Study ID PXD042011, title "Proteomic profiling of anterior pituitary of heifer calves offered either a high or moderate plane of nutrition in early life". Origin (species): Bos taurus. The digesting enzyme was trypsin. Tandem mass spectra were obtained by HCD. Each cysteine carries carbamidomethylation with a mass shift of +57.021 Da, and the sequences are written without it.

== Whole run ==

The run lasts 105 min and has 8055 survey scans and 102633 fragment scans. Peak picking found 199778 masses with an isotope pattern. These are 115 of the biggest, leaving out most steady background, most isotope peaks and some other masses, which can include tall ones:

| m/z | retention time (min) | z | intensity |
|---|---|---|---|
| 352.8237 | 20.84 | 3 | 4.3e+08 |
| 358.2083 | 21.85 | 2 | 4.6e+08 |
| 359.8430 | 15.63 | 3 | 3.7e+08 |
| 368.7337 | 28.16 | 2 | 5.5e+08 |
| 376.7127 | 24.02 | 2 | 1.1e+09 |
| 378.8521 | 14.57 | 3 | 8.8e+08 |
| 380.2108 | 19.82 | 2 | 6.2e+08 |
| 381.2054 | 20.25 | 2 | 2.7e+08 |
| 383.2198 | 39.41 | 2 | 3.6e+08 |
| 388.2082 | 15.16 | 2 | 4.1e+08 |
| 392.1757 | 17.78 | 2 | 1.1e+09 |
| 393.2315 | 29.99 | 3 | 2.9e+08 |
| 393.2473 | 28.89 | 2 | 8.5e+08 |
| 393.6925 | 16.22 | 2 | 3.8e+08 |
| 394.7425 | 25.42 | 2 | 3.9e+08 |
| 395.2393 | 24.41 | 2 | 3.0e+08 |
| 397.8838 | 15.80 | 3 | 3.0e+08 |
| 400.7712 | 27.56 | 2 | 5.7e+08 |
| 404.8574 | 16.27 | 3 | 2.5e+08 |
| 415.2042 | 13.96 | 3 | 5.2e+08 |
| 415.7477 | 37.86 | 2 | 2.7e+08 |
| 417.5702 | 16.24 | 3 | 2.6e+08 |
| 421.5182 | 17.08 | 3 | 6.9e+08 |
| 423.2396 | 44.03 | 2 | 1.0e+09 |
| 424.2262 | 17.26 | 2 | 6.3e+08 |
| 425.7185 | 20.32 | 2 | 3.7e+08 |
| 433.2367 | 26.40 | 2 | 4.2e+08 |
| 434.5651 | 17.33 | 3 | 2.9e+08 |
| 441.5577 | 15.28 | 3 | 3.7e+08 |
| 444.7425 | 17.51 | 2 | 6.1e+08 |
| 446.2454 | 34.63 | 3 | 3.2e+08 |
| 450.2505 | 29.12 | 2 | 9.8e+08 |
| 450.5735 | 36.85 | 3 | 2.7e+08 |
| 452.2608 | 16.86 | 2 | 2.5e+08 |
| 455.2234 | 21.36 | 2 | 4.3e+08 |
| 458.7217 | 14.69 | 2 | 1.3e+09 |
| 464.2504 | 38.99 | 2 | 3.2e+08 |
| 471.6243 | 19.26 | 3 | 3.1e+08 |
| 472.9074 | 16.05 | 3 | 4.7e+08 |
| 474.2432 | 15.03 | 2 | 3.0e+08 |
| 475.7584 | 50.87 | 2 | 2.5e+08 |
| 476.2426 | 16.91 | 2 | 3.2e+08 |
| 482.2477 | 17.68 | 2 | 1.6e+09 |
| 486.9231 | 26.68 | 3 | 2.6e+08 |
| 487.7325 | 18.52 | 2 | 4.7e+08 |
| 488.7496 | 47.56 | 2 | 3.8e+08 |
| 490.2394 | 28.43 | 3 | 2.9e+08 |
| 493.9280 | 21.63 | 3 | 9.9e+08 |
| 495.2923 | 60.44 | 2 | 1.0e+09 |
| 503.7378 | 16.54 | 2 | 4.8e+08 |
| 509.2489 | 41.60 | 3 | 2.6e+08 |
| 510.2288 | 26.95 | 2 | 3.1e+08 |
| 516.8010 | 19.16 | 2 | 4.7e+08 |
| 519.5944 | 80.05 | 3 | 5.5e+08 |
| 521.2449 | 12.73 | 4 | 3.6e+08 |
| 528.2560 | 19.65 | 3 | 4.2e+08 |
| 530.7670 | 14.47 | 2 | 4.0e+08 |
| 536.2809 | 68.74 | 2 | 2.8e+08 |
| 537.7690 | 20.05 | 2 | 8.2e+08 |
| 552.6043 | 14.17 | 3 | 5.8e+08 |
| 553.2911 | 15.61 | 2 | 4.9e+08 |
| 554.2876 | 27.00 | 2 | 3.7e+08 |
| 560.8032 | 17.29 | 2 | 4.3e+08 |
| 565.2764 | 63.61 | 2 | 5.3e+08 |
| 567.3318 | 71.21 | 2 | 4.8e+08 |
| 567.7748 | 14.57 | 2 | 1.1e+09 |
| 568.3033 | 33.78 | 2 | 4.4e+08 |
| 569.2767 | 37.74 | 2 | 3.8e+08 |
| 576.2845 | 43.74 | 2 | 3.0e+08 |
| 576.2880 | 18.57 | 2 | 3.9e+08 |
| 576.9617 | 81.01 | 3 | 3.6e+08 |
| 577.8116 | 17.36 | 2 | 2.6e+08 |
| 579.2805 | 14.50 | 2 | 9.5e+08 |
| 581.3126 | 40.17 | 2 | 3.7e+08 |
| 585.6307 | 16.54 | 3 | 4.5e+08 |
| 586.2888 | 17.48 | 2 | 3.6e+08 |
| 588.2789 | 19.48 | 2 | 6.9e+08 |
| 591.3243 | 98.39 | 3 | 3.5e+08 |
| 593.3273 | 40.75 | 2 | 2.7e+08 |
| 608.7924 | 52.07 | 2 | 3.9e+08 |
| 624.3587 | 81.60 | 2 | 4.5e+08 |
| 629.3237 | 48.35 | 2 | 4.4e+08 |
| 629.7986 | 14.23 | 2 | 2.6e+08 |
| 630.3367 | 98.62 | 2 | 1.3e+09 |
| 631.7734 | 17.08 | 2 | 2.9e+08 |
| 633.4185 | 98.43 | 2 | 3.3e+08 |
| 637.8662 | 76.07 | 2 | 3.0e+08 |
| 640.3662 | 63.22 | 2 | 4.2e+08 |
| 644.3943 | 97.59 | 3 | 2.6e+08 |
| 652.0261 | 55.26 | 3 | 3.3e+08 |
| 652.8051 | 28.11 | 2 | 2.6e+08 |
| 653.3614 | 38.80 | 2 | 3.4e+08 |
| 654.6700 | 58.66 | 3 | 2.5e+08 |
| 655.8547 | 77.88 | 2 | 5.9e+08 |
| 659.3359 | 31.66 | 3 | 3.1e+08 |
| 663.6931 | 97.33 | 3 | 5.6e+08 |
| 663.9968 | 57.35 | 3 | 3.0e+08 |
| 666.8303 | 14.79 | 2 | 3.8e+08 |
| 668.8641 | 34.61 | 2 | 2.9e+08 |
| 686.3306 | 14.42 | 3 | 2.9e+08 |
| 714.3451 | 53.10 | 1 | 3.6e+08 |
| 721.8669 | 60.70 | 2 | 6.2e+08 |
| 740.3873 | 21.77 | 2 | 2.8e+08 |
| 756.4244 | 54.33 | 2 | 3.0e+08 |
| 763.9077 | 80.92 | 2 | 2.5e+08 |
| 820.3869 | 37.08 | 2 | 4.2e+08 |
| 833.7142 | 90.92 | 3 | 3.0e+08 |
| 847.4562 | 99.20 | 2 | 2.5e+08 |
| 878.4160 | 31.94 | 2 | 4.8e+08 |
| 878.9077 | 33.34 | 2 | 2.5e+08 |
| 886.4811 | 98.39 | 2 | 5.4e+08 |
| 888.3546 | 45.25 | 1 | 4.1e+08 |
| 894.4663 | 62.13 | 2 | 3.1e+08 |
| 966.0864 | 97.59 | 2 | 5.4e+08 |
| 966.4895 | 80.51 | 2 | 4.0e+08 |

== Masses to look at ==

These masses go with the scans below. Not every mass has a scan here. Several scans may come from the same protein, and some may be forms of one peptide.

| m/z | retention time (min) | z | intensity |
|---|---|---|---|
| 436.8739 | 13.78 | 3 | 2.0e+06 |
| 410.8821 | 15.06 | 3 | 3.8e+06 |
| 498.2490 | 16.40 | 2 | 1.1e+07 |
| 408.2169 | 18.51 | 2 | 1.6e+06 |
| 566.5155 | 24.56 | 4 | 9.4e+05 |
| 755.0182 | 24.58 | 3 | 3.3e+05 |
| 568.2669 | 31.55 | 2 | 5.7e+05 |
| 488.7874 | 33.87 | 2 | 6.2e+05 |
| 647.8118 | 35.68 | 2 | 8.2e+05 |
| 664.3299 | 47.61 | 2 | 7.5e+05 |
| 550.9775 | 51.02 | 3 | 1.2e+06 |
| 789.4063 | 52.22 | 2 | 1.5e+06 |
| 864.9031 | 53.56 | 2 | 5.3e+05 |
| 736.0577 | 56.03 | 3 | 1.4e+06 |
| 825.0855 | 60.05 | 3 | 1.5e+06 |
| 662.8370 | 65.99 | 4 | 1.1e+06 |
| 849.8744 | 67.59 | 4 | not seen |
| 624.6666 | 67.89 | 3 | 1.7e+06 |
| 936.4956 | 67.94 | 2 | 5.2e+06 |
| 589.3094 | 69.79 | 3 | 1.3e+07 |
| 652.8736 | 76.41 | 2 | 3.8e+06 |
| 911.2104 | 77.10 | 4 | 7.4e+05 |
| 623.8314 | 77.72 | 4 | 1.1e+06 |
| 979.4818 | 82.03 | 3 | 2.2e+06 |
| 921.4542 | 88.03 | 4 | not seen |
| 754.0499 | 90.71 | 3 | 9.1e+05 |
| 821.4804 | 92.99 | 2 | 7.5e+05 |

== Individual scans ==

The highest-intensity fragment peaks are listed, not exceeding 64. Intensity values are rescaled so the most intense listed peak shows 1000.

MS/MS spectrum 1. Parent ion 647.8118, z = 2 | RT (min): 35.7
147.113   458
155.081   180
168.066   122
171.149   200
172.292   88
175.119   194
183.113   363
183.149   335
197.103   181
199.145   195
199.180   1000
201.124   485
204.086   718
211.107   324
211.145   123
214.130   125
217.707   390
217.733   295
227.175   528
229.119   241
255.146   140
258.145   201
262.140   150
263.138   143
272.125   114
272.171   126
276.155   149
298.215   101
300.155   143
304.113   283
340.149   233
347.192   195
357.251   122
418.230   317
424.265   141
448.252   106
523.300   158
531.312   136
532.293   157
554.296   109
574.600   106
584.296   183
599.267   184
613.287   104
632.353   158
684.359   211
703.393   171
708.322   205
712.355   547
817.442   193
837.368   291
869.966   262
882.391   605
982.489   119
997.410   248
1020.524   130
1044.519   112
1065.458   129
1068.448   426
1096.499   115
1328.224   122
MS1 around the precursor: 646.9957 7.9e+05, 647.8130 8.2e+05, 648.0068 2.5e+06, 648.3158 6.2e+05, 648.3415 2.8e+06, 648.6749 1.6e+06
Annotation:
y1+ +K	147.113
y5+	599.267
y8+ +PAD	882.391
y9+ +D	997.410
y10+ +A	1068.448
b2+ +LL	227.175
b3+ +A	298.215
a2+	199.180
int. LAD	300.155
Proposed peptides:
1. LLADPADYDSSK | high, 90%

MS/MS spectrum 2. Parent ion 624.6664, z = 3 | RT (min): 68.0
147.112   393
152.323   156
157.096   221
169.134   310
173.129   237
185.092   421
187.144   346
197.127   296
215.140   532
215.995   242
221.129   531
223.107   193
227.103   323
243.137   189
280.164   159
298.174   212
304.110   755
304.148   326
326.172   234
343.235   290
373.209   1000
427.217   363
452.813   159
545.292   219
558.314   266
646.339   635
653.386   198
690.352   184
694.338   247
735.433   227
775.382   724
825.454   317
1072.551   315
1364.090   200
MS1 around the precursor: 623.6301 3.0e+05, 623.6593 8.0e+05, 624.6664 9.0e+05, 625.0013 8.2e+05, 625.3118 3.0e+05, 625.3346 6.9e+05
Annotation:
y1+ +K	147.112
y3+ +PE	373.209
y5+ +AT	545.292
y6+ +T	646.339
y7+ +E	775.382
y10+ +PSI	1072.551
b2+ +IT	215.140
b5+ +LTE	558.314
b2-H2O+	197.127
b6-H2O+	653.386
a2+	187.144
int. PS-CO	157.096
int. PS	185.092
int. EP	227.103
int. PSI-H2O	280.164
int. PSI	298.174
int. IEPS	427.217
Proposed peptides:
1. ITLTEIEPSIETATPEK | very high, 99%

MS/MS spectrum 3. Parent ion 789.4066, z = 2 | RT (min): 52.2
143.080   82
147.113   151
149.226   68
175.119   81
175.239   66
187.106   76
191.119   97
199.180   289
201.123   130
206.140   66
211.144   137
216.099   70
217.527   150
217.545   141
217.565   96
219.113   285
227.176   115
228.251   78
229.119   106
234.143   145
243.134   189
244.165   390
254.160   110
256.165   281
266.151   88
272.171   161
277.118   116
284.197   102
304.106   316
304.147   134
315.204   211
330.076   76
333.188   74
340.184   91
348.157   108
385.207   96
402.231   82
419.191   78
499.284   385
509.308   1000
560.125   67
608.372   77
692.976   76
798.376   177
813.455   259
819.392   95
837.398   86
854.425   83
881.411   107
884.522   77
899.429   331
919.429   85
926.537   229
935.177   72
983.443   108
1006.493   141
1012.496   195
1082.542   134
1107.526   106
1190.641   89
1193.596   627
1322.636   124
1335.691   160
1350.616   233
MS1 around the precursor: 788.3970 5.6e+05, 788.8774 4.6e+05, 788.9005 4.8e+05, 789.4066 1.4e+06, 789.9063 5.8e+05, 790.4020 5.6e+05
Annotation:
y1+ +K	147.113
y2+ +S	234.143
y7+	854.425
y10+ +PLE	1193.596
y11+ +E	1322.636
b2+ +AA	143.080
b3+ +I	256.165
b4+ +E	385.207
y7-NH3+	837.398
Proposed peptides:
1. AAIEPLEQSEYLSK | high, 90%

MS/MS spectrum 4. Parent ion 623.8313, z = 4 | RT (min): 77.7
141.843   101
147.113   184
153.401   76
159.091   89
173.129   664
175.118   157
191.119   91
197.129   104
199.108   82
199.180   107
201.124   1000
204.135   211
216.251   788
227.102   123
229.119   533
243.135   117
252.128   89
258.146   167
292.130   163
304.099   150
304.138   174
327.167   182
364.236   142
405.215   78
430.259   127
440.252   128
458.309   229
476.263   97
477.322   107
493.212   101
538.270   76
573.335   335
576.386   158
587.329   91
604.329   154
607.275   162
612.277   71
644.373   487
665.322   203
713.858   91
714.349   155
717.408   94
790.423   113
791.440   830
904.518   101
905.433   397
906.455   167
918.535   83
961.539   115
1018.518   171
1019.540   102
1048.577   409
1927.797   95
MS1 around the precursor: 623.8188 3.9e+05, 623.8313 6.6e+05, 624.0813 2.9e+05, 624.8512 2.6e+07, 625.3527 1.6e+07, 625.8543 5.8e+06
Annotation:
y1+ +K	147.113
y2+ +G	204.135
y11++	665.322
y12++ +P	713.858
b3+ +LLH	364.236
b4+ +L	477.322
b5+ +V	576.386
b8+ +VEN	918.535
y7-H2O+	790.423
y8-H2O+	905.433
b9-NH3+	1048.577
a2+	199.180
Proposed peptides:
1. LLHLVVENFPSYRDVTQFEGK with an M+1 precursor | high, 90%

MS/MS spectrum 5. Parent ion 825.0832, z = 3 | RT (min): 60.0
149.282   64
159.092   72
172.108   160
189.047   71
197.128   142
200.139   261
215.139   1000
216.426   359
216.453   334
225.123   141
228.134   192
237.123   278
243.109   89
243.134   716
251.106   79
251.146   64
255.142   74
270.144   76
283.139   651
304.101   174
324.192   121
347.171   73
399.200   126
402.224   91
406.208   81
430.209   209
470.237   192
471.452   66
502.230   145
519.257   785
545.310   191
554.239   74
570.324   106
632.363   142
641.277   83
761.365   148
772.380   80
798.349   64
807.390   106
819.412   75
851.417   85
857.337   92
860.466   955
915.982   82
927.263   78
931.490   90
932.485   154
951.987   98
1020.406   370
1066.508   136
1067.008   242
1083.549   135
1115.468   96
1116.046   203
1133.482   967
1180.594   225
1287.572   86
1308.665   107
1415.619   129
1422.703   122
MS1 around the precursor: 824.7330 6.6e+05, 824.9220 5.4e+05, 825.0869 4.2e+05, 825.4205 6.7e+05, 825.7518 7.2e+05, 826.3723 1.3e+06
Annotation:
y4+	406.208
y6+ +LL	632.363
y8+ +PM	860.466
y19++	1066.508
y20++ +V	1116.046
b2+ +EL	243.134
b7+	772.380
b14++	807.390
y5-H2O++	251.146
b2-H2O+	225.123
b3-H2O+	324.192
b5-H2O+	554.239
b6-H2O+	641.277
a2+	215.139
p-NH3+++	819.412
y19++ 13C	1067.008
Proposed peptides:
1. ELVDDSINNVRKDDPMLLSSGR | high, 90%

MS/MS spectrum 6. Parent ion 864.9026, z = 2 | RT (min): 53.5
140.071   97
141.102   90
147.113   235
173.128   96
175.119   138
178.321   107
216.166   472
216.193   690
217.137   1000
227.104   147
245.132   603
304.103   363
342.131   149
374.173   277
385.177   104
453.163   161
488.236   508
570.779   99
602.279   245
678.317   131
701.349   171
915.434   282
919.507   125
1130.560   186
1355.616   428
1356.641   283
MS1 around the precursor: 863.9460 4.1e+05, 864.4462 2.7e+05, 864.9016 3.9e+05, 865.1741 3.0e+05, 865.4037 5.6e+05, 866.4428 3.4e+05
Annotation:
y1+ +K	147.113
y4+ +PDE	488.236
y5+ +N	602.279
y6+ +V	701.349
y8+ +DV	915.434
y12+	1355.616
y12++	678.317
b2+ +ML	245.132
b3+ +E	374.173
a2+	217.137
int. EP	227.104
int. PED	342.131
Proposed peptides:
1. MLEPEDVDVVNPDEK | very high, 99%

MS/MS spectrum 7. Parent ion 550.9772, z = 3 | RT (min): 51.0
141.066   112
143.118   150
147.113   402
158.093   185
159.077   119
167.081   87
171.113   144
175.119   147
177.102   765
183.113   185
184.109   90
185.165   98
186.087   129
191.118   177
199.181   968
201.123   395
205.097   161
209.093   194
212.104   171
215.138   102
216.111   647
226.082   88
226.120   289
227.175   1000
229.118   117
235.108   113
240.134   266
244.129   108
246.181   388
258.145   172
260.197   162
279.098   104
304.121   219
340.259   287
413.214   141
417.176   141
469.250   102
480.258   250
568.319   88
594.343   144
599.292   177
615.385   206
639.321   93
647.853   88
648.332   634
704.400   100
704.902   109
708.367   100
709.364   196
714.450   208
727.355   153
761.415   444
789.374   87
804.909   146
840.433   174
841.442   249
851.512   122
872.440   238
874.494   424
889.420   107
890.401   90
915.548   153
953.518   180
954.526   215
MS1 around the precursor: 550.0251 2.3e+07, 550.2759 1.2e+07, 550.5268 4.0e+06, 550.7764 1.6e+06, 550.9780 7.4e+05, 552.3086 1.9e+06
Annotation:
y1+ +K	147.113
y2+ +I	260.197
y5+ +LNQ	615.385
y6+ +V	714.450
y7+ +H	851.512
y11++	647.853
y12++ +L	704.400
b2+ +DK	244.129
b8++	469.250
b2-H2O+	226.120
y12++ 13C	704.902
Proposed peptides:
1. DKLENSLHVLNQIK | high, 90%
Probably co-isolated: LLIIGNSSVGK, 2+, precursor 550.84. Ions: b2+ 227.175, b3+ 340.259, y7+ 648.332, y8+ 761.415, y9+ 874.494

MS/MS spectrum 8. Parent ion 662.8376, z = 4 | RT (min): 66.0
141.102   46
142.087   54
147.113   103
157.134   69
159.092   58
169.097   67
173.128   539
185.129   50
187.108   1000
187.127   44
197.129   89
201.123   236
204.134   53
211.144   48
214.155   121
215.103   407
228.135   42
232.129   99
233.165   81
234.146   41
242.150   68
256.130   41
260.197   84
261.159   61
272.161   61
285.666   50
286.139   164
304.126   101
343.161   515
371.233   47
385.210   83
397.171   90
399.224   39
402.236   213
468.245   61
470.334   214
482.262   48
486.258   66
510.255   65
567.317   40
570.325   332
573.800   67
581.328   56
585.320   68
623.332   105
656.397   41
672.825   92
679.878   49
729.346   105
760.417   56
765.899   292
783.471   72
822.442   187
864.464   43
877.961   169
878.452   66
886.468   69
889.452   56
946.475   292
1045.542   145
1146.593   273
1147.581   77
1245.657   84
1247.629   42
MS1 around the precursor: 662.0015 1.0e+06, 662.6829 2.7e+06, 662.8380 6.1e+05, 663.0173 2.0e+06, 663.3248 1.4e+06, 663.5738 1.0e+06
Annotation:
y1+ +K	147.113
y2+ +L	260.197
y4+ +PL	470.334
y6+ +AD	656.397
b2+ +TV	201.123
b3+ +A	272.161
a2+	173.128
W immonium	159.092
Proposed peptides:
1. TVAYHEAGHAVAGWYLEHADPLLK | high, 90%
Probably co-isolated: DVQIGDIVTVGECRPLSK, 3+, precursor 662.68. Ions: b2+ 215.103, y2+ 234.146, b3+ 343.161, y6+ 760.417, y7+ 889.452, y8+ 946.475, y9+ 1045.542, y10+ 1146.593, y11+ 1245.657

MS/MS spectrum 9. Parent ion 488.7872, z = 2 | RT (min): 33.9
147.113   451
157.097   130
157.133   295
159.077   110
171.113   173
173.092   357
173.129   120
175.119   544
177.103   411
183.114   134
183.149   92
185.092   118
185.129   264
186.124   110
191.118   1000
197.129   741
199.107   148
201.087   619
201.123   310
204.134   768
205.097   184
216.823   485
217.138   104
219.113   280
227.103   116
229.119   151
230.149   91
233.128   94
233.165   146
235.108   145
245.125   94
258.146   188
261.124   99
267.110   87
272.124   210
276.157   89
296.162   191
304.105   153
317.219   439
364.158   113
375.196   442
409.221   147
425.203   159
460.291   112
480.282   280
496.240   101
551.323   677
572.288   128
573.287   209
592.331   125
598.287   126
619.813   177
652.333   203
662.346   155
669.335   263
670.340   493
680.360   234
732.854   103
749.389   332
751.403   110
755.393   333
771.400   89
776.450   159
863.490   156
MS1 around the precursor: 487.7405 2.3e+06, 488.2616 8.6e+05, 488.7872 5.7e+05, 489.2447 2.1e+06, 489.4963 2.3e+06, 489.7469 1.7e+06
Annotation:
y1+ +K	147.113
y8+	776.450
y9+ +S	863.490
b2+ +LS	201.123
b3+ +G	258.146
b2-H2O+	183.114
a2+	173.129
a3+	230.149
Proposed peptides:
1. LSGLLTGTSK | high, 90%

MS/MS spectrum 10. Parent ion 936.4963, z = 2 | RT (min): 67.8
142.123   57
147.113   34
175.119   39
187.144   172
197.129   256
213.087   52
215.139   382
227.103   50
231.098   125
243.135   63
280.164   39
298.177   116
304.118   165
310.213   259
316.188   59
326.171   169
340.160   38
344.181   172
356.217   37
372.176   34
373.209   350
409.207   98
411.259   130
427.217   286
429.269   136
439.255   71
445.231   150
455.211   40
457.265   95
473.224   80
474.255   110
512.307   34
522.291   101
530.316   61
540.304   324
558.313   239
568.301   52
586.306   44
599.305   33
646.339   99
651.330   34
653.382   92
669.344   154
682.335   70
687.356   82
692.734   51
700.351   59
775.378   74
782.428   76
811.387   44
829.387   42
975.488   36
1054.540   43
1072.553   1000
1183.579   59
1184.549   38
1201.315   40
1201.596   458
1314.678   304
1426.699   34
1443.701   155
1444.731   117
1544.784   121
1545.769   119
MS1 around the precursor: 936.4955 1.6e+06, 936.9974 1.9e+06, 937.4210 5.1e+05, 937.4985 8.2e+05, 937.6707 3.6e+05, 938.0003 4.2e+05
The same neutral mass as scan 2, at another charge and at about the same time. The peaks in common include that scan's b2+, b5+, y1+, y3+, y6+, y7+ and y10+.
Annotation:
y1+ +K	147.113
y3+ +PE	373.209
y4+ +T	474.255
y6+ +TA	646.339
y7+ +E	775.378
y9+ +SI	975.488
y10+ +P	1072.553
y11+ +E	1201.596
y12+ +I	1314.678
y14+ +TE	1544.784
b2+ +IT	215.139
b4+ +LT	429.269
b5+ +E	558.313
y10-H2O+	1054.540
y11-H2O+	1183.579
y13-NH3+	1426.699
b2-H2O+	197.129
b3-H2O+	310.213
b4-H2O+	411.259
b5-H2O+	540.304
b6-H2O+	653.382
b7-H2O+	782.428
a2+	187.144
a5+	530.316
int. TE-H2O	213.087
int. EP	227.103
int. TE	231.098
int. EI	243.135
int. PSI-H2O	280.164
int. PSI	298.177
int. TLT	316.188
int. LTE-H2O	326.171
int. LTE	344.181
int. EIE	372.176
int. IEPS	427.217
int. TLTE	445.231
int. LTEI	457.265
int. TEIE	473.224
int. PSIETA	599.305
Proposed peptides:
1. ITLTEIEPSIETATPEK | very high, 99%

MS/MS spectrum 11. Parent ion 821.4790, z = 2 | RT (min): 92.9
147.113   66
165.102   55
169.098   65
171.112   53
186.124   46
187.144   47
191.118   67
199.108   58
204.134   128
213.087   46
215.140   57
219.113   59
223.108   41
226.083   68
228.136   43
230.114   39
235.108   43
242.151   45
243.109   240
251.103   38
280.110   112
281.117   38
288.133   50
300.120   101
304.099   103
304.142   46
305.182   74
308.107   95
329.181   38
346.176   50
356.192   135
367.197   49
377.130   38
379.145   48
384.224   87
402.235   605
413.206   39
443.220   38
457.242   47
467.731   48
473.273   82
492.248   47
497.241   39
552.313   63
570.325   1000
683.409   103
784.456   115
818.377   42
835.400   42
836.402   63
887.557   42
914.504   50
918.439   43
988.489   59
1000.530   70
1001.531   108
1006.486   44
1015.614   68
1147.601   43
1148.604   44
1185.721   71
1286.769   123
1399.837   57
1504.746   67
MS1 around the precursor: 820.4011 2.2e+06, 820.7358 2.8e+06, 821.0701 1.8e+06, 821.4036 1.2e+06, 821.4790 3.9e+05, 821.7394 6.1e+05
Annotation:
y1+ +K	147.113
y8+	887.557
y9+ +Q	1015.614
y11+ +GI	1185.721
y12+ +T	1286.769
b2+ +NQ	243.109
b3+ +I	356.192
b4+ +T	457.242
b2-NH3+	226.083
b5-NH3+	497.241
Proposed peptides:
1. NQITGIQSSILQVLK | high, 90%
Probably co-isolated: YSIQNTQVAFCFSETIPAPTGK, 3+, precursor 820.40. Ions: y2+ 204.134, b2+ 251.103, y3+ 305.182, y4+ 402.235, y5+ 473.273, b4+ 492.248, y6+ 570.325, y7+ 683.409, y8+ 784.456, b7+ 835.400, y10+ 1000.530, y11+ 1147.601

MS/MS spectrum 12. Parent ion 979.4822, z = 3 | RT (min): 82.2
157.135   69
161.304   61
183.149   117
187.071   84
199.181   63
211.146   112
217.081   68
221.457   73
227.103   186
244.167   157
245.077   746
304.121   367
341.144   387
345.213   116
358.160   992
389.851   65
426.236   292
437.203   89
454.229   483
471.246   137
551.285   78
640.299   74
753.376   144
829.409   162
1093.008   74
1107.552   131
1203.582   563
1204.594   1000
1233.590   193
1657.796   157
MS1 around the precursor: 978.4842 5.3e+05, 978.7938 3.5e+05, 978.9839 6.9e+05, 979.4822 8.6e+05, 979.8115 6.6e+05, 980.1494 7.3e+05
Annotation:
y2+ +PK	244.167
y3+ +T	345.213
y21++	1093.008
y24++ +PLA	1233.590
b2+ +DE	245.077
b3+ +L	358.160
b4+ +L	471.246
a2+	217.081
Proposed peptides:
1. DELLPLAGPGSQWLGDRGEGEDEAVTPK | low, 60%

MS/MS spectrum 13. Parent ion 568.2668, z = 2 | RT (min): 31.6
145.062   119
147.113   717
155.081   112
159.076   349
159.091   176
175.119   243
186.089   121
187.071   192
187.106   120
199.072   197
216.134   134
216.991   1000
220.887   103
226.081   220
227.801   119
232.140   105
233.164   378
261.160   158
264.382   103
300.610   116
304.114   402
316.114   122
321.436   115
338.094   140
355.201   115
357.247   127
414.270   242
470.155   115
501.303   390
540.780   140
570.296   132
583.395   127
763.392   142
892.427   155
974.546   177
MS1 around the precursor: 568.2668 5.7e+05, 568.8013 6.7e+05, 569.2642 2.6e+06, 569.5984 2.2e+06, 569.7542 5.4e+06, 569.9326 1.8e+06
Annotation:
y1+ +K	147.113
y3+ +PL	357.247
y4+ +G	414.270
y5+ +S	501.303
y7+ +DF	763.392
y8+ +E	892.427
b2-H2O+	226.081
b4-H2O+	470.155
Proposed peptides:
1. ENEDFSGPLK | very high, 99%

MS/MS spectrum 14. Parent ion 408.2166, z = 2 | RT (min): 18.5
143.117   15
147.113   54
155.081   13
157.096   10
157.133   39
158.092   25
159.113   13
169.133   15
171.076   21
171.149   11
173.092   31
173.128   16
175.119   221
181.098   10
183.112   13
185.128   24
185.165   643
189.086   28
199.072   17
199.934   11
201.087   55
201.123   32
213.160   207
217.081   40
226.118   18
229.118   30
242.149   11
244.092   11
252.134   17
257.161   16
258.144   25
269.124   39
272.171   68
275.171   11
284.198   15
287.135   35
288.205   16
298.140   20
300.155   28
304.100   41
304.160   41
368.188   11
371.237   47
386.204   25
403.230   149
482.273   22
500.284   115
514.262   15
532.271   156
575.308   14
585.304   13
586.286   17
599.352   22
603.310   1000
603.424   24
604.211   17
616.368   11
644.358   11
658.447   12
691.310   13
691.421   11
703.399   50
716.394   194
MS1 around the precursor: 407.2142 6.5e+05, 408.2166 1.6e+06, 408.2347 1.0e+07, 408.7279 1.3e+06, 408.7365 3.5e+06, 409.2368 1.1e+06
Annotation:
y1+ +R	175.119
y2+ +P	272.171
y3+ +V	371.237
y4+ +E	500.284
y5+ +V	599.352
b2+ +ES	217.081
y1-NH3+	158.092
y4-H2O+	482.273
b2-H2O+	199.072
b3-H2O+	298.140
a2+	189.086
Proposed peptides:
1. ESVEVPR | high, 95%

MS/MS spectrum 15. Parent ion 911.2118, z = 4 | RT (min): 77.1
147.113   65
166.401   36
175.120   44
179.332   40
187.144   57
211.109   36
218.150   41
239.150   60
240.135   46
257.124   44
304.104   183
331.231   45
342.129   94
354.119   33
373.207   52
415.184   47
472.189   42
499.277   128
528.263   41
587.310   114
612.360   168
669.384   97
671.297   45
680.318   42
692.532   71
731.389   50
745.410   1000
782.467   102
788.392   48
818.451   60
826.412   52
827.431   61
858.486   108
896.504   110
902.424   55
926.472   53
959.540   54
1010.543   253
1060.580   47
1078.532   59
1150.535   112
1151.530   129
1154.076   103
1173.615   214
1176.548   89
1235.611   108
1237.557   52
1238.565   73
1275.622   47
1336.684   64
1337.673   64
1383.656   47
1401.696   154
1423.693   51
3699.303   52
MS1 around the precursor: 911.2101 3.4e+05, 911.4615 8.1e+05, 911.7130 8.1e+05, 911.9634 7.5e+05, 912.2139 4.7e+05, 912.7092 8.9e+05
Annotation:
y1+ +K	147.113
y2+ +A	218.150
y3+ +L	331.231
y7+	745.410
y7++	373.207
y8+ +I	858.486
y9+ +T	959.540
y10+ +T	1060.580
y13+ +PED	1401.696
b4+	499.277
b5+ +L	612.360
b6+ +G	669.384
b7+ +L	782.467
b8+ +N	896.504
b9+ +N	1010.543
b10+ +Y	1173.615
b10++	587.310
b11+ +Y	1336.684
b12+ +S	1423.693
b24-H2O++	1383.656
int. QQ	257.124
int. PED	342.129
int. PSTE	415.184
int. PSTEL	528.263
Proposed peptides:
1. RGWVLGLNNYYSFASQQQKPEDTTIPSTELAK | moderate, 65%
2. RGWVLGINNYYSFASQQQKPEDTTIPSTELAK | very low, 30%
Leucine and isoleucine cannot be told apart here.

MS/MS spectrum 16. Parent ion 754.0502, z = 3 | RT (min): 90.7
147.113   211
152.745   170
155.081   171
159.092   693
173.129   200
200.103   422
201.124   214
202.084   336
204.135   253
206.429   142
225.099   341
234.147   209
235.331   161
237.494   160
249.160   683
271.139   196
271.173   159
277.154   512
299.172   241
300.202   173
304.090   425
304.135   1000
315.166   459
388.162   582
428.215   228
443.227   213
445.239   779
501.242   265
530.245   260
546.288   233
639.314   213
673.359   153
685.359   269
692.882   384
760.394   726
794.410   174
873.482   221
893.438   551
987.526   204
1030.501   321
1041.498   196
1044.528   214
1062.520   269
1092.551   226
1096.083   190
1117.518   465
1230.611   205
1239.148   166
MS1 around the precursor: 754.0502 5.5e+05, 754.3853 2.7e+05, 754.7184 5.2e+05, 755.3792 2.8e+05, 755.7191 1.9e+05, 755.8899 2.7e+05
Annotation:
y1+ +K	147.113
y2+ +G	204.135
y6+	673.359
y7+ +S	760.394
y8+ +L	873.482
y9+ +N	987.526
b3+ +GAA	200.103
b4+ +V	299.172
y3-NH3+	315.166
y4-NH3+	443.227
int. WNLS	501.242
W immonium	159.092
Proposed peptides:
1. GAAVAFLNDEVWNLSNVQQGK | high, 90%

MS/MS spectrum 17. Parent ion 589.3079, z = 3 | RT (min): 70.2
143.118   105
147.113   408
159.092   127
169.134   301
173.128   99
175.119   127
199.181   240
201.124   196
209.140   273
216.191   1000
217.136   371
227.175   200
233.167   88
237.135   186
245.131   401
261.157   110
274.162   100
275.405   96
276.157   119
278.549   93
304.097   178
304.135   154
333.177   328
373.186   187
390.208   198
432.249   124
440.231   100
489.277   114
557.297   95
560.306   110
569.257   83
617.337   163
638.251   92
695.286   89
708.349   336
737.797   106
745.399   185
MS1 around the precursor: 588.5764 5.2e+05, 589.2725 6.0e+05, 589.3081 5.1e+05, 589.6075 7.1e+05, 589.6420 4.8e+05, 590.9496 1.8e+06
Annotation:
y1+ +R	175.119
y3+ +SQ	390.208
y4+ +V	489.277
y5+ +Q	617.337
y6+ +Q	745.399
b2+ +LM	245.131
y3-NH3+	373.186
a2+	217.136
Proposed peptides:
1. LMIPFQQYQQVSQR | high, 90%

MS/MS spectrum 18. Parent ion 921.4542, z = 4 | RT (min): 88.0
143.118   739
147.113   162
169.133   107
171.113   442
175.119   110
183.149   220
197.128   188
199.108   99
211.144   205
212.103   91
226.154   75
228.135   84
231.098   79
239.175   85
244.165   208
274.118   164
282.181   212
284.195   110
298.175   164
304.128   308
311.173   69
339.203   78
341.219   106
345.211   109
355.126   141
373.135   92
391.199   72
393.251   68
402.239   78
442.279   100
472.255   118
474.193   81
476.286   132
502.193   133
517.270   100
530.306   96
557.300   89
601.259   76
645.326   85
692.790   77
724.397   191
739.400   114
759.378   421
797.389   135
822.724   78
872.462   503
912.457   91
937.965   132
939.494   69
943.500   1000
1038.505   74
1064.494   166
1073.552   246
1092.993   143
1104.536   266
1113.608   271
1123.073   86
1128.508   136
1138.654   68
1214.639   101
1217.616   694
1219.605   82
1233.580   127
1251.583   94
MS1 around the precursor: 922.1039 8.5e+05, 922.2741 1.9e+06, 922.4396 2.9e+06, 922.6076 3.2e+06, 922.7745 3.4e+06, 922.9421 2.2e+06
Annotation:
y1+ +K	147.113
y2+ +P	244.165
y3+ +T	345.211
y7+	759.378
y20++	1064.494
y21++ +G	1092.993
y22++ +A	1128.508
y24++ +PL	1233.580
y24+++	822.724
b10+	1104.536
b11+ +L	1217.616
y2-H2O+	226.154
int. GPG	212.103
int. PLA	282.181
int. VTP	298.175
int. PLAG	339.203
int. GEGE	373.135
int. PRDELL	724.397
Proposed peptides:
1. (ac)-AAPPDPRDELLPLAGPGSQWLGDRGEGEDEAVTPK | high, 90%

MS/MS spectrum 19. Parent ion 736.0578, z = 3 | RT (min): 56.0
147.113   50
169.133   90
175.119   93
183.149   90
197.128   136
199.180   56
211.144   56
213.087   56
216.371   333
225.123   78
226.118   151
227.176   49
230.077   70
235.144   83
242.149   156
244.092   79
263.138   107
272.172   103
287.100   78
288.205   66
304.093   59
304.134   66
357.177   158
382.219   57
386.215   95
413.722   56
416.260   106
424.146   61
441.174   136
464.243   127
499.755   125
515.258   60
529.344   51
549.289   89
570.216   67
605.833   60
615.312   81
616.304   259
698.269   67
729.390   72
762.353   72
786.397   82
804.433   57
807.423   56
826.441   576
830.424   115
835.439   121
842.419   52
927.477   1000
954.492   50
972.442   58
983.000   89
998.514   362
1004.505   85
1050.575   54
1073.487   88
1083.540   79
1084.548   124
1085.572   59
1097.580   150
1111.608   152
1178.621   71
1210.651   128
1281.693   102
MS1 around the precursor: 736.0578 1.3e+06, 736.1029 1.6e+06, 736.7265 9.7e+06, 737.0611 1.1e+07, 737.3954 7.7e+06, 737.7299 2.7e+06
Annotation:
y1+ +R	175.119
y2+ +L	288.205
y3+ +Q	416.260
y4+ +L	529.344
y8+	1050.575
y9+ +Q	1178.621
y13++	804.433
y16++ +DLE	983.000
b2+ +IQ	242.149
b3+ +D	357.177
b2-NH3+	225.123
Proposed peptides:
1. IQDLETSLQQQQQHLQLR | high, 90%

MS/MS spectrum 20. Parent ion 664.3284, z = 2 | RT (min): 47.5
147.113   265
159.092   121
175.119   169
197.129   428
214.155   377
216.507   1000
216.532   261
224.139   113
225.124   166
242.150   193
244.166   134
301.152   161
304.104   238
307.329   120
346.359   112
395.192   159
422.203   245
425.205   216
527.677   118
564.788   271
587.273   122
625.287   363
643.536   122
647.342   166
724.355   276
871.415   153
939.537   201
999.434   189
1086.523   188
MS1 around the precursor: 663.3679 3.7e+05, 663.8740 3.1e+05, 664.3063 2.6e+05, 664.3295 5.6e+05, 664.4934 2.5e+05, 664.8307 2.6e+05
Annotation:
y1+ +K	147.113
y3+ +YD	425.205
y5+ +AE	625.287
y6+ +V	724.355
y7+ +F	871.415
y9+ +NT	1086.523
b2+ +QL	242.150
b2-H2O+	224.139
b2-NH3+	225.124
a2+	214.155
Proposed peptides:
1. QLNTFVAEYDK | very high, 99%

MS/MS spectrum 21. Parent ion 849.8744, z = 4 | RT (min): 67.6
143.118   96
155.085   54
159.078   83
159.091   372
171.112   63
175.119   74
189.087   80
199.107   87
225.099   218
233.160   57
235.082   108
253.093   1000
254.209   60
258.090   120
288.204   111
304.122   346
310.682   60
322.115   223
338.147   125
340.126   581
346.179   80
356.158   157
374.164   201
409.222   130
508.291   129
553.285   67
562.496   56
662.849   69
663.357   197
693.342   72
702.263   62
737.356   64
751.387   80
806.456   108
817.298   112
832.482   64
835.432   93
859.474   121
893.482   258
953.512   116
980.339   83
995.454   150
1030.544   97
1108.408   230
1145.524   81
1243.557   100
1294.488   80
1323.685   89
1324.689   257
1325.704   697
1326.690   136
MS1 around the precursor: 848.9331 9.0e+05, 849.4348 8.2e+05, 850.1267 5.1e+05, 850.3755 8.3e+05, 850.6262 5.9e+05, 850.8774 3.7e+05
Annotation:
y1+ +R	175.119
y3+ +FS	409.222
y4+ +V	508.291
y7+ +ANL	806.456
y8+ +S	893.482
y9+ +H	1030.544
y17++	995.454
b2+ +DH	253.093
b3+ +S	340.126
b7+	817.298
b8+ +Y	980.339
b9+ +Q	1108.408
b10+ +W	1294.488
b2-H2O+	235.082
b3-H2O+	322.115
a2+	225.099
int. SA	159.078
int. PC	258.090
W immonium	159.091
Proposed peptides:
1. DHSPCYGYQWLSEEHQDAYHSANLVFSR | high, 90%

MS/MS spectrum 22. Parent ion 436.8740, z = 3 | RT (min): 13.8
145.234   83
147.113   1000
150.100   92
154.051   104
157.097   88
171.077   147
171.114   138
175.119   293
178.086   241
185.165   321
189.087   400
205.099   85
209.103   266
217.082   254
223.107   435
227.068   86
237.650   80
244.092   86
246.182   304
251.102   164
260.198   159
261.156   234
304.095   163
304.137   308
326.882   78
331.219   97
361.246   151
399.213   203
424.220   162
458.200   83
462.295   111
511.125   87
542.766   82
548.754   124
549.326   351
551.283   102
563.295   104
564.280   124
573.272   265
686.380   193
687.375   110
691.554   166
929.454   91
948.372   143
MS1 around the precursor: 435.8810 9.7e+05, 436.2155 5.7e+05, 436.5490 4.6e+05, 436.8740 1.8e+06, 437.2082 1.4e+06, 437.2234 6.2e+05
Annotation:
y1+ +K	147.113
y2+ +L	260.198
y3+ +T	361.246
y4+ +T	462.295
y5+ +S	549.326
y6+ +H	686.380
y8+ +DQ	929.454
y10++ +SE	573.272
b2+ +YS	251.102
b8+	948.372
y7-NH3++	399.213
y10-H2O++	564.280
a2+	223.107
int. ST-H2O	171.077
int. ST	189.087
int. SE	217.082
int. DQ	244.092
Proposed peptides:
1. YSEDQHSTTLK | very high, 99%

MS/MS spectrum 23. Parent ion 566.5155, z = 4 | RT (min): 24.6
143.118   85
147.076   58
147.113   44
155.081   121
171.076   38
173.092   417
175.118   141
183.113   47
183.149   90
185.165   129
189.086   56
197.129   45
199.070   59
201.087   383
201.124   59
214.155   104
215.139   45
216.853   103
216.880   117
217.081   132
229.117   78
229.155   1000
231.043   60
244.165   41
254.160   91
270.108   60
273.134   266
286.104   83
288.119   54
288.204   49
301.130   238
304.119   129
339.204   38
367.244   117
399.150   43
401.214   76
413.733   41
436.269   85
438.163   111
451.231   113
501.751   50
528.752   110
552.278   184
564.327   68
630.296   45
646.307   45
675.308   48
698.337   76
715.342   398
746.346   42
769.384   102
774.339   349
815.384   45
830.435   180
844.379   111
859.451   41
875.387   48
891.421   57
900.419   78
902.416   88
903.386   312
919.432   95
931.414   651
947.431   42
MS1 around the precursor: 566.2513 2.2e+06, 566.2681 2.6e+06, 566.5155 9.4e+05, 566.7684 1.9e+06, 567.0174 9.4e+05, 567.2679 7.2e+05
Annotation:
y1+ +K	147.113
y6+	698.337
y7+ +A	769.384
y8+ +M	900.419
y15++	875.387
b3+ +SSE	304.119
b3-H2O+	286.104
b14-H2O++	774.339
a2+	147.076
Proposed peptides:
1. SSELPENHNQNIMAGEVHEK | high, 85%
Probably co-isolated: AESEYTFER, 2+, precursor 566.25. Ions: y1+ 175.118, b2+ 201.087, b3+ 288.119, y3+ 451.231, y4+ 552.278, y5+ 715.342, y6+ 844.379, y7+ 931.414

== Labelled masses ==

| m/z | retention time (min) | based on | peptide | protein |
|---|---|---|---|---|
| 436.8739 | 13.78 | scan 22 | YSEDQHSTTLK | SYNE2 |
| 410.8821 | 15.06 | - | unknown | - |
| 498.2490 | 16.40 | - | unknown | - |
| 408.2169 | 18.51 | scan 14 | ESVEVPR | SYNE2 |
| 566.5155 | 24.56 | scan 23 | SSELPENHNQNIMAGEVHEK | SYNE2 |
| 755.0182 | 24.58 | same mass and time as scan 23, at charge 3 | SSELPENHNQNIMAGEVHEK | SYNE2 |
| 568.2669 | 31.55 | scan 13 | ENEDFSGPLK | SYNE2 |
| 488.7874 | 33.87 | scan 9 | LSGLLTGTSK | LARP4B |
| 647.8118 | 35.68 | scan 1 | LLADPADYDSSK | SYNE2 |
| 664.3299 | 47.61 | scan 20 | QLNTFVAEYDK | SYNE2 |
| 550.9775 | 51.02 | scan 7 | DKLENSLHVLNQIK | SYNE2 |
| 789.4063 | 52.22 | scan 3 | AAIEPLEQSEYLSK | SYNE2 |
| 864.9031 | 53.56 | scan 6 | MLEPEDVDVVNPDEK | SYNE2 |
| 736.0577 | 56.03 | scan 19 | IQDLETSLQQQQQHLQLR | SYNE2 |
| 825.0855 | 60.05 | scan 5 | ELVDDSINNVRKDDPMLLSSGR | PCMT1 |
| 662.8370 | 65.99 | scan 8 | TVAYHEAGHAVAGWYLEHADPLLK | AFG3L2 |
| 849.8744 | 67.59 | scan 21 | DHSPCYGYQWLSEEHQDAYHSANLVFSR | A2M |
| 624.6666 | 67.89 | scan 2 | ITLTEIEPSIETATPEK | RTN1 |
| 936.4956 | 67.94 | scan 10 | ITLTEIEPSIETATPEK | RTN1 |
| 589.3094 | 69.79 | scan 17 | LMIPFQQYQQVSQR | SYNE2 |
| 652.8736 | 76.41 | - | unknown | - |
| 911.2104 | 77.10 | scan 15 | RGWVLGLNNYYSFASQQQKPEDTTIPSTELAK (I or L uncertain) | PSMD8 |
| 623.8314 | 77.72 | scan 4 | LLHLVVENFPSYRDVTQFEGK with an M+1 precursor | QNG1 |
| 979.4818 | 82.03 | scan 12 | DELLPLAGPGSQWLGDRGEGEDEAVTPK (uncertain) | RTN1, if the peptide is right |
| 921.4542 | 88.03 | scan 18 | (ac)-AAPPDPRDELLPLAGPGSQWLGDRGEGEDEAVTPK | RTN1 |
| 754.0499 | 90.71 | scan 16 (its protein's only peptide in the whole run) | GAAVAFLNDEVWNLSNVQQGK | CRYZL1 (rests on one peptide) |
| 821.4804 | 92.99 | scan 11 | NQITGIQSSILQVLK | SYNE2 |

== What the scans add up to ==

- Scans 1, 3, 6, 7, 11, 13, 14, 17, 19, 20, 22 and 23: 12 peptides of Nesprin-2 (SYNE2, F1MF78). These scans cover residues 258-272, 705-734, 2476-2489, 2641-2658, 2992-3006, 3043-3053, 3163-3176, 3298-3304, 3766-3779, 3814-3825 and 4344-4354 of its 6920 residues.
- Scans 2, 10 and 18: 2 peptides of Reticulon (RTN1, E1BP30). These scans cover residues 2-36 and 283-299 of its 776 residues. Scan 12 may belong here too.